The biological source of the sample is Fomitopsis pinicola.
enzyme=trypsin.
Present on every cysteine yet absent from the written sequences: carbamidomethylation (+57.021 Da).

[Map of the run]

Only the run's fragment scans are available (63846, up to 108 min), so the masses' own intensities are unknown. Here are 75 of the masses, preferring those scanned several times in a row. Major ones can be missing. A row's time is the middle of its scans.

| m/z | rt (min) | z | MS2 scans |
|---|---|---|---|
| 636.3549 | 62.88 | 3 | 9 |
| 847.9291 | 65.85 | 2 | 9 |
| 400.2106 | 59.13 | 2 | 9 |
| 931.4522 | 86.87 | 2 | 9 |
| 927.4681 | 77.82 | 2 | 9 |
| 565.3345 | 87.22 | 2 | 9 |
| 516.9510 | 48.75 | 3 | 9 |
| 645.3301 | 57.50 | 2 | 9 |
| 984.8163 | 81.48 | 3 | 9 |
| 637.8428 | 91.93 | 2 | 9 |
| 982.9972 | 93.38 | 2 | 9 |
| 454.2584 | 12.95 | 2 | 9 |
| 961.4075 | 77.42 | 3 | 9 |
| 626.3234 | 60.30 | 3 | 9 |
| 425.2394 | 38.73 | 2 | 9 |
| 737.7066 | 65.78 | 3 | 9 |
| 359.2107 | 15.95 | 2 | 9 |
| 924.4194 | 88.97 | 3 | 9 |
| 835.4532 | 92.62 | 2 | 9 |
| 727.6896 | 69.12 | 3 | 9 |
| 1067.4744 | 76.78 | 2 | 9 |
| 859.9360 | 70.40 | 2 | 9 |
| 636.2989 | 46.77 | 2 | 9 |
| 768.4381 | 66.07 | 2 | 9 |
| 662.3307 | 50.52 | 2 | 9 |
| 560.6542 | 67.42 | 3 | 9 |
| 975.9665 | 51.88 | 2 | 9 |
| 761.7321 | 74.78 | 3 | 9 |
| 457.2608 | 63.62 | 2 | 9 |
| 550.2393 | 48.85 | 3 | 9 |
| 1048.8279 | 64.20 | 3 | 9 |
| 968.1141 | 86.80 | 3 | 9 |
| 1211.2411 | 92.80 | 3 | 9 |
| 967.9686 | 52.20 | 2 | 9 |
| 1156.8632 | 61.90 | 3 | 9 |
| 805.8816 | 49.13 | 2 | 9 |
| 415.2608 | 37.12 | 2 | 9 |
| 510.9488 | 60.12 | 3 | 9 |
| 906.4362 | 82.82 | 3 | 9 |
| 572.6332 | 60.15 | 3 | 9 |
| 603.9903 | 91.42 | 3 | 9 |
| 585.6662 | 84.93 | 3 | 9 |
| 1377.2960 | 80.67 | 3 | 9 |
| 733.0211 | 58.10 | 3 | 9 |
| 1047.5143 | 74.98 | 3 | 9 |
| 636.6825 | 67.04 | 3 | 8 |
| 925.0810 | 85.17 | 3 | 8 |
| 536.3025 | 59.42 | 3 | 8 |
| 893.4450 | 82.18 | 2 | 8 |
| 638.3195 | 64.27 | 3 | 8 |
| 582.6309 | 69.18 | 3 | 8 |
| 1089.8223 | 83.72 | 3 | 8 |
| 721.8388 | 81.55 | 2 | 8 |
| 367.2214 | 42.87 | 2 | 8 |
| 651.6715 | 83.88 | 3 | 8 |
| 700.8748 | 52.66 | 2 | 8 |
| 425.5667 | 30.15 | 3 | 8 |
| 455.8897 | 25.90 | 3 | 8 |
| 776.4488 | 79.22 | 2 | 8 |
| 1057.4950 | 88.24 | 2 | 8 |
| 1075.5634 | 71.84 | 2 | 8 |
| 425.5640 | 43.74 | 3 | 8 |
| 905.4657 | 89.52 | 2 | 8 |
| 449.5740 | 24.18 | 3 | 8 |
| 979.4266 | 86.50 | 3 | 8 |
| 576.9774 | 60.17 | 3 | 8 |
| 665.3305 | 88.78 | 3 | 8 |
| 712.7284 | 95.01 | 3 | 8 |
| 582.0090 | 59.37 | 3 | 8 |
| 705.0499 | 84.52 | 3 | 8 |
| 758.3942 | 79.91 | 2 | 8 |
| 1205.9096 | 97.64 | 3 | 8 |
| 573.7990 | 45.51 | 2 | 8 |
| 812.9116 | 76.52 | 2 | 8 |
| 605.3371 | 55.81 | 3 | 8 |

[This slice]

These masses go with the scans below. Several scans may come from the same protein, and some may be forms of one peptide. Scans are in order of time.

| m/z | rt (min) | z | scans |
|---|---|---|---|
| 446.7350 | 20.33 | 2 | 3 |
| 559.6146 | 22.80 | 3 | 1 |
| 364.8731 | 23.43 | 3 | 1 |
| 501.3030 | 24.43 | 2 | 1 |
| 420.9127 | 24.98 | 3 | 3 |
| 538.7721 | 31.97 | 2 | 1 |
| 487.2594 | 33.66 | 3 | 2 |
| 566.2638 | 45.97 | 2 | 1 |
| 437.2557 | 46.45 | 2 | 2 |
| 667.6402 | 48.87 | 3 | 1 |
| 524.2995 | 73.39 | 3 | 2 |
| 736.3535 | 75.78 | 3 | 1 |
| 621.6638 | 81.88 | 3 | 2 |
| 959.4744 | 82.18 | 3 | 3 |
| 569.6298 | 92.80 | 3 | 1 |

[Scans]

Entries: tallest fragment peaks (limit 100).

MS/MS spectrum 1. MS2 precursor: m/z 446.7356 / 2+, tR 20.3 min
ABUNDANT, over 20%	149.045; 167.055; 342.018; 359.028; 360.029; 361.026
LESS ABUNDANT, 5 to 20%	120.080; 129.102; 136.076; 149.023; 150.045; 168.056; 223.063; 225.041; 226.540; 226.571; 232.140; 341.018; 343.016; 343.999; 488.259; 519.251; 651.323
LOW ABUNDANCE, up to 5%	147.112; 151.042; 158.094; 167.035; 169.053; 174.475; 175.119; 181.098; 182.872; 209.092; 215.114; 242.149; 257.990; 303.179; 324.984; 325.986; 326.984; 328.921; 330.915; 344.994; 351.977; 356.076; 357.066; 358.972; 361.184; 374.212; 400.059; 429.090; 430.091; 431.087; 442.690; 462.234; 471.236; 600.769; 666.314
Peak labels:
232.140 → y2
651.323 → y6
136.076 → imm(Y)
519.251 → b5
488.259 → y5
175.119 → y1
242.149 → b3
374.212 → y4
303.179 → y3
471.236 → y5-NH3
215.114 → y2-NH3
158.094 → y1-NH3
Putative peptide: AGLYNAAGR
Reliability: 90%
From: tripeptidyl-peptidase II (FOMPIDRAFT_1051112, S8E120, Fomitopsis schrenkii)

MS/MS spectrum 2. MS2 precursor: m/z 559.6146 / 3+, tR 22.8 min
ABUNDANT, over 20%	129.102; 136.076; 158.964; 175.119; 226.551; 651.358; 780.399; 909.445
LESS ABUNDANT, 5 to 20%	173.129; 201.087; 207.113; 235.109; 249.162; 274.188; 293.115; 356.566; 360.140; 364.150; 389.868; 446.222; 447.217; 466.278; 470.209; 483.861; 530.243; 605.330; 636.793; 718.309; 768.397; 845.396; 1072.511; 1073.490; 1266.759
Peak labels:
136.076 → imm(Y)
651.358 → y5
780.399 → y6
175.119 → y1
909.445 → y7
466.278 → y3
636.793 → y10 2+
768.397 → b6
605.330 → b5
1072.511 → y8
446.222 → y7-H2O 2+
364.150 → YAE internal
Putative peptide: KLYAEYEENAYKR
Reliability: 99%
From: (2E,6E)-farnesyl diphosphate synthase (FOMPIDRAFT_1015216, S8FWU0, Fomitopsis schrenkii)

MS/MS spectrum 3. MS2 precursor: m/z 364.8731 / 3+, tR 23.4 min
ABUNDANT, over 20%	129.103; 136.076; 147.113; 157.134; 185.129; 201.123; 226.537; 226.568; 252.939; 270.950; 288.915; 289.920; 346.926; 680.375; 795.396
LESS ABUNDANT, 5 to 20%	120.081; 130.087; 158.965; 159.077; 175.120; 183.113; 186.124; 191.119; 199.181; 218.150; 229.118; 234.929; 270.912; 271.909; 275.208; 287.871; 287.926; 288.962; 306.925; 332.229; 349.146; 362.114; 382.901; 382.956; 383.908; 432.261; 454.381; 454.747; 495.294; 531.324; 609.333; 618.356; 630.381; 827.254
Peak labels:
157.134 → a2
147.113 → y1
795.396 → y7
129.103 → y1-H2O
680.375 → y6
136.076 → imm(Y)
185.129 → b2
495.294 → y4
332.229 → y3
130.087 → y1-NH3
275.208 → y2
609.333 → y5
454.747 → y8 2+
Putative peptide: ALLDANYGKK
Reliability: 99%
From: (2E,6E)-farnesyl diphosphate synthase (FOMPIDRAFT_1015216, S8FWU0, Fomitopsis schrenkii)

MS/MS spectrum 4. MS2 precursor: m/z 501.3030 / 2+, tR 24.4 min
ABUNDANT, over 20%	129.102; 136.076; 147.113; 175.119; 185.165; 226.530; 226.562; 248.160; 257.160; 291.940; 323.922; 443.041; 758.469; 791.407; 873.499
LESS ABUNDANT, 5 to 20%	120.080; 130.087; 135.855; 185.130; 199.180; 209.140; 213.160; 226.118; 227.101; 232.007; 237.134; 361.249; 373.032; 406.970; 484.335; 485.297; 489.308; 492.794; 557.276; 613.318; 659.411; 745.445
Peak labels:
129.102 → y1-H2O
873.499 → y9
147.113 → y1
257.160 → b5 2+
248.160 → y2
758.469 → y8
659.411 → y7
130.087 → y1-NH3
226.118 → b2-H2O
492.794 → parent-NH3 2+
227.101 → b2-NH3
361.249 → y3
489.308 → y5
Putative peptide: KDVGIGALTK
Reliability: 99%
From: 40S ribosomal protein S19 (DAEQUDRAFT_661685, A0A165TUN6, Daedalea quercina)

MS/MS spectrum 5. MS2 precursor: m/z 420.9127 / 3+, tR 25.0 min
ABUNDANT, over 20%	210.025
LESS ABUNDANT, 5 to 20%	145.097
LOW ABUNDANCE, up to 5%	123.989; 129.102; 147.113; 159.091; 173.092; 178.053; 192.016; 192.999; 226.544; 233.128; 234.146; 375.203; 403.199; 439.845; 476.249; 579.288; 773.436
Peak labels: -
Putative peptide: no peptide assigned

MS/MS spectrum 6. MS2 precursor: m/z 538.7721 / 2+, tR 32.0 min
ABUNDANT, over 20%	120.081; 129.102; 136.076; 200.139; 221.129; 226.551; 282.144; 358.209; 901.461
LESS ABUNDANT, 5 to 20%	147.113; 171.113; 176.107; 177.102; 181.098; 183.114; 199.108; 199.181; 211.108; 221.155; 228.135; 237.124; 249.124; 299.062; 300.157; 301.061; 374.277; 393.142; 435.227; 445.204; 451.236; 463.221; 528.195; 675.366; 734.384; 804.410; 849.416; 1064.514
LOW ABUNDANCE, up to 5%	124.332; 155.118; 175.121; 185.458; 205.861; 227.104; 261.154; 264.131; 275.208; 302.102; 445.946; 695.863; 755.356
Peak labels:
358.209 → y4
200.139 → a2
129.102 → y1-H2O
136.076 → imm(Y)
147.113 → y1
228.135 → b2
734.384 → y7
849.416 → y8
393.142 → DYN internal
211.108 → b2-NH3
261.154 → y3
Putative peptide: NLDYNVPGGK
Reliability: 99%
From: (2E,6E)-farnesyl diphosphate synthase (FOMPIDRAFT_1015216, S8FWU0, Fomitopsis schrenkii)
Probably co-isolated: TFPTTYPEGEDVKK (3+), giving b2 249.124, y2 275.208, y3 374.277, y6 675.366, y7 804.410, y8 901.461

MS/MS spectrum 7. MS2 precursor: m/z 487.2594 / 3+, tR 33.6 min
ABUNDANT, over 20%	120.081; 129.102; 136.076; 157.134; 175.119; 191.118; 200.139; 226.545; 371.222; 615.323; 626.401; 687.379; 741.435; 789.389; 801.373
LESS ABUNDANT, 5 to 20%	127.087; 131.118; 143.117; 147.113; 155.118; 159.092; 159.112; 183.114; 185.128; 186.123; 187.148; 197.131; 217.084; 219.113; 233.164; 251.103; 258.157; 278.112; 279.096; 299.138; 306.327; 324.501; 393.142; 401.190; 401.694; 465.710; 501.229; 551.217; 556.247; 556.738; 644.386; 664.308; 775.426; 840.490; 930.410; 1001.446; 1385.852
Peak labels:
741.435 → y7
136.076 → imm(Y)
200.139 → a2
175.119 → y1
371.222 → y7 2+
644.386 → y6
393.142 → DYN internal
Putative peptide: NLDYNVPGGKLNR
Reliability: 75%
From: (2E,6E)-farnesyl diphosphate synthase (FOMPIDRAFT_1015216, S8FWU0, Fomitopsis schrenkii), if the peptide is right

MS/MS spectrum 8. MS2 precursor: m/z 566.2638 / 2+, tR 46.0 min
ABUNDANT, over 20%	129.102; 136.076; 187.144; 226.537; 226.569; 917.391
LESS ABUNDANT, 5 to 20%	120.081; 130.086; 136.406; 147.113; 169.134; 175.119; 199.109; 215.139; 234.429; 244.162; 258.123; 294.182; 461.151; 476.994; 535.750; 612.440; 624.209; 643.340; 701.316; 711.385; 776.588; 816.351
Peak labels:
187.144 → a2
917.391 → y7
129.102 → y1-H2O
136.076 → imm(Y)
120.081 → imm(F)
215.139 → b2
147.113 → y1
294.182 → y2
701.316 → y5
461.151 → TDDE internal
130.086 → y1-NH3
Putative peptide: TLTDDEYFK
Reliability: 99%
From: (2E,6E)-farnesyl diphosphate synthase (FOMPIDRAFT_1015216, S8FWU0, Fomitopsis schrenkii)

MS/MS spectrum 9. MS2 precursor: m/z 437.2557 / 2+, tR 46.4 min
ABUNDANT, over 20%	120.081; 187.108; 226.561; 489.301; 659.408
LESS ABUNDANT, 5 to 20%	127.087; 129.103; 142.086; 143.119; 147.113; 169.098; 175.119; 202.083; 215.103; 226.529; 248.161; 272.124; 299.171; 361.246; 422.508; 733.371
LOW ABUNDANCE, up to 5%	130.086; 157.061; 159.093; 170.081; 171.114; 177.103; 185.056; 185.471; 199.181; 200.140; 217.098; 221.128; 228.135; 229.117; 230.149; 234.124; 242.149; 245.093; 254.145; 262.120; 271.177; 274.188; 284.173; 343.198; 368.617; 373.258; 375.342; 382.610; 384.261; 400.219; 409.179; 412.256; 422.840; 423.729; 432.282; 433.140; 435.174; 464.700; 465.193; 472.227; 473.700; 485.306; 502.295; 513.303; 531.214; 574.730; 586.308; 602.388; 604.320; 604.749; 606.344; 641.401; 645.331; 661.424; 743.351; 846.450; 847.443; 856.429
Relative to scan 4, the neutral mass is about 128.09 Da lighter. The peaks in common include that scan's y1, y2, y3, y5 and y7.
Peak labels:
187.108 → a2
659.408 → y7
489.301 → y5
215.103 → b2
248.161 → y2
299.171 → GIGA internal
272.124 → b3
361.246 → y3
147.113 → y1
129.103 → y1-H2O
143.119 → GI-CO internal
228.135 → GIG internal
602.388 → y6
230.149 → y2-H2O
242.149 → IGA internal
130.086 → y1-NH3
343.198 → GALT internal
432.282 → y4
641.401 → y7-H2O
171.114 → GI internal
Putative peptide: DVGIGALTK
Reliability: 99%
From: 40S ribosomal protein S19 (DAEQUDRAFT_661685, A0A165TUN6, Daedalea quercina)

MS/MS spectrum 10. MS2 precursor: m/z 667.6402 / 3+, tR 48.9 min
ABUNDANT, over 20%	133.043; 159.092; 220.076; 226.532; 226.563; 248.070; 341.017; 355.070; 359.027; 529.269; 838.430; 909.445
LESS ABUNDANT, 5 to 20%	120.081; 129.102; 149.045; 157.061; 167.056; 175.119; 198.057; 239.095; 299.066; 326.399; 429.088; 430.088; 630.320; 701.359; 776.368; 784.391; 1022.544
Peak labels:
248.070 → b2
220.076 → a2
159.092 → imm(W)
133.043 → a1
838.430 → y7
909.445 → y8
529.269 → y4
630.320 → y5
701.359 → y6
175.119 → y1
1022.544 → y9
784.391 → y14 2+
Putative peptide: CSWCVNTALAHATPEQR
Reliability: 99%
From: (2E,6E)-farnesyl diphosphate synthase (FOMPIDRAFT_1015216, S8FWU0, Fomitopsis schrenkii)

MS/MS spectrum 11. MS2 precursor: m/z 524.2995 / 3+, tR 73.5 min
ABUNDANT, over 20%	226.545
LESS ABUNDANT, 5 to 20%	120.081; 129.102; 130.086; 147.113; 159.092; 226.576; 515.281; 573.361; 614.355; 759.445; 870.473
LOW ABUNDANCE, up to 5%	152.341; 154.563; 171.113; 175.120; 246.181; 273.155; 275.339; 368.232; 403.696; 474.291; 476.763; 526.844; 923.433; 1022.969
Peak labels:
614.355 → b6
515.281 → b5
129.102 → y1-H2O
159.092 → imm(W)
147.113 → y1
573.361 → y5
759.445 → y6
130.086 → y1-NH3
273.155 → b3
474.291 → y4
246.181 → y2
368.232 → b4-H2O
Putative peptide: SGKLEVPTWVDIVK
Reliability: 99%
From: 40S ribosomal protein S19 (DAEQUDRAFT_661685, A0A165TUN6, Daedalea quercina)

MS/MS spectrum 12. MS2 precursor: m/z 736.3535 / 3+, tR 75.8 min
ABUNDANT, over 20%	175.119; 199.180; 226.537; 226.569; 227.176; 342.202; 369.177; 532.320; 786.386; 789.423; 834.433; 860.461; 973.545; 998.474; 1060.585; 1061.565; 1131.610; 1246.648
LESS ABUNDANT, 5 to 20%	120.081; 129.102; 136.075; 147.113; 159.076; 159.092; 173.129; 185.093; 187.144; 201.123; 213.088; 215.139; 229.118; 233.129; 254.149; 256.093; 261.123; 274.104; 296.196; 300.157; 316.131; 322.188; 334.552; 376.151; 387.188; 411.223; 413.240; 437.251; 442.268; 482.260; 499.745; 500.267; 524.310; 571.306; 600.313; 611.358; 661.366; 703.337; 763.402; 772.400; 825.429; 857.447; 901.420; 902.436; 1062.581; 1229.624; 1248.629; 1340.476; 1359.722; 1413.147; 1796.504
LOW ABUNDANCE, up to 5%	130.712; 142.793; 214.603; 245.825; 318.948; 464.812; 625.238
Peak labels:
998.474 → y7
834.433 → b8
786.386 → y5
175.119 → y1
136.075 → imm(Y)
120.081 → imm(F)
159.092 → imm(W)
159.076 → b2
763.402 → b7
600.313 → y4
437.251 → y3
901.420 → y6
499.745 → y7 2+
Putative peptide: TGSFKELAPYDPDWYYVR
Reliability: 99%
From: 40S ribosomal protein S19 (DAEQUDRAFT_661685, A0A165TUN6, Daedalea quercina)
Probably co-isolated: ILDASLAQEPIFR (2+), giving b2 227.176, y2 322.188, b3 342.202, b4 413.240, b5 500.267, y4 532.320, y5 661.366, y6 789.423, y7 860.461, y8 973.545, y9 1060.585, y10 1131.610, y11 1246.648, y12 1359.722

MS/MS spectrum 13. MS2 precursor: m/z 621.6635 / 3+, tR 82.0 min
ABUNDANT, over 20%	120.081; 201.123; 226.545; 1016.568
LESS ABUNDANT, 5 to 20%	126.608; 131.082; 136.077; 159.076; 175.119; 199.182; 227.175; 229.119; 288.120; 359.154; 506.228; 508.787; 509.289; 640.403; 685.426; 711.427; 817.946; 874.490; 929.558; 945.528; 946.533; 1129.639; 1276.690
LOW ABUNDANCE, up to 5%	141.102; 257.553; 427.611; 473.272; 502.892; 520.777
Peak labels:
201.123 → a2
1016.568 → y9
120.081 → imm(F)
229.119 → b2
874.490 → y7
175.119 → y1
946.533 → y8 isotope
945.528 → y8
509.289 → y9 2+ isotope
817.946 → y15 2+
159.076 → SA internal
1129.639 → y10
508.787 → y9 2+
711.427 → y6
131.082 → SA-CO internal
136.077 → imm(Y)
288.120 → SAE internal
473.272 → y8 2+
Putative peptide: DISAEAFIAAYASHLKR
Reliability: 90%
From: 40S ribosomal protein S19 (DAEQUDRAFT_661685, A0A165TUN6, Daedalea quercina)

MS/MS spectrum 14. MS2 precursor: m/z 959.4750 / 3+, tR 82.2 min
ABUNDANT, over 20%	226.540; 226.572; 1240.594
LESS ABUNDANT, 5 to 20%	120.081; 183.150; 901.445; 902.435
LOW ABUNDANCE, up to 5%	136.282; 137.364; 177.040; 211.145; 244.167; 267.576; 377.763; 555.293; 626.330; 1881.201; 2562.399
Peak labels: -
Putative peptide: none found

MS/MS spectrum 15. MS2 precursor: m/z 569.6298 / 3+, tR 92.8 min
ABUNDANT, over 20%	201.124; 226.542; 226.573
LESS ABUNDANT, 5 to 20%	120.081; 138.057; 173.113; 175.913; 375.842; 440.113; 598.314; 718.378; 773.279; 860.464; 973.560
Relative to scan 13, the neutral mass is about 156.10 Da lighter. Shifted by that mass: that scan's y7 to 718.378 (y6 here), y9 to 860.464 (y8 here), y10 to 973.560 (y9 here).
Peak labels:
201.124 → a2
120.081 → imm(F)
860.464 → y8
973.560 → y9
718.378 → y6
Putative peptide: DISAEAFIAAYASHLK
Reliability: 60%
From: 40S ribosomal protein S19 (DAEQUDRAFT_661685, A0A165TUN6, Daedalea quercina), if the peptide is right

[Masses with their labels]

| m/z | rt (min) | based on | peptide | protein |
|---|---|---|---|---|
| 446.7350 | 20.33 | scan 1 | AGLYNAAGR | tripeptidyl-peptidase II (S8E120) |
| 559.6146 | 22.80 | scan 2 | KLYAEYEENAYKR | (2E,6E)-farnesyl diphosphate synthase (S8FWU0) |
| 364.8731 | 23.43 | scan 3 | ALLDANYGKK | (2E,6E)-farnesyl diphosphate synthase (S8FWU0) |
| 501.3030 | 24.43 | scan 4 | KDVGIGALTK | 40S ribosomal protein S19 (A0A165TUN6) |
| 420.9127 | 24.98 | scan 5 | unassigned | - |
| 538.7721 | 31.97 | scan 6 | NLDYNVPGGK | (2E,6E)-farnesyl diphosphate synthase (S8FWU0) |
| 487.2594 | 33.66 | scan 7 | NLDYNVPGGKLNR (uncertain) | (2E,6E)-farnesyl diphosphate synthase (S8FWU0), if the peptide is right |
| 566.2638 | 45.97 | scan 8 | TLTDDEYFK | (2E,6E)-farnesyl diphosphate synthase (S8FWU0) |
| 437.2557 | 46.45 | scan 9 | DVGIGALTK | 40S ribosomal protein S19 (A0A165TUN6) |
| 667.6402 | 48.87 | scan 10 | CSWCVNTALAHATPEQR | (2E,6E)-farnesyl diphosphate synthase (S8FWU0) |
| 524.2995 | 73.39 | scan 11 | SGKLEVPTWVDIVK | 40S ribosomal protein S19 (A0A165TUN6) |
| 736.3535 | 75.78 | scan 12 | TGSFKELAPYDPDWYYVR | 40S ribosomal protein S19 (A0A165TUN6) |
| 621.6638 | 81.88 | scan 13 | DISAEAFIAAYASHLKR | 40S ribosomal protein S19 (A0A165TUN6) |
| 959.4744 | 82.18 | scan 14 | unassigned | - |
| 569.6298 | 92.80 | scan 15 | DISAEAFIAAYASHLK (uncertain) | 40S ribosomal protein S19 (A0A165TUN6), if the peptide is right |

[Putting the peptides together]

- Scans 2, 3, 6, 8 and 10: 5 peptides of (2E,6E)-farnesyl diphosphate synthase (FOMPIDRAFT_1015216, S8FWU0, Fomitopsis schrenkii). These scans cover residues 45-54, 72-80, 270-296 and 315-327 of its 366 residues. Scan 7 may belong here too.
- Scans 4, 9, 11, 12 and 13: 5 peptides of 40S ribosomal protein S19 (DAEQUDRAFT_661685, A0A165TUN6, Daedalea quercina). These scans cover residues 6-54 and 66-75 of its 170 residues. Scan 15 may belong here too.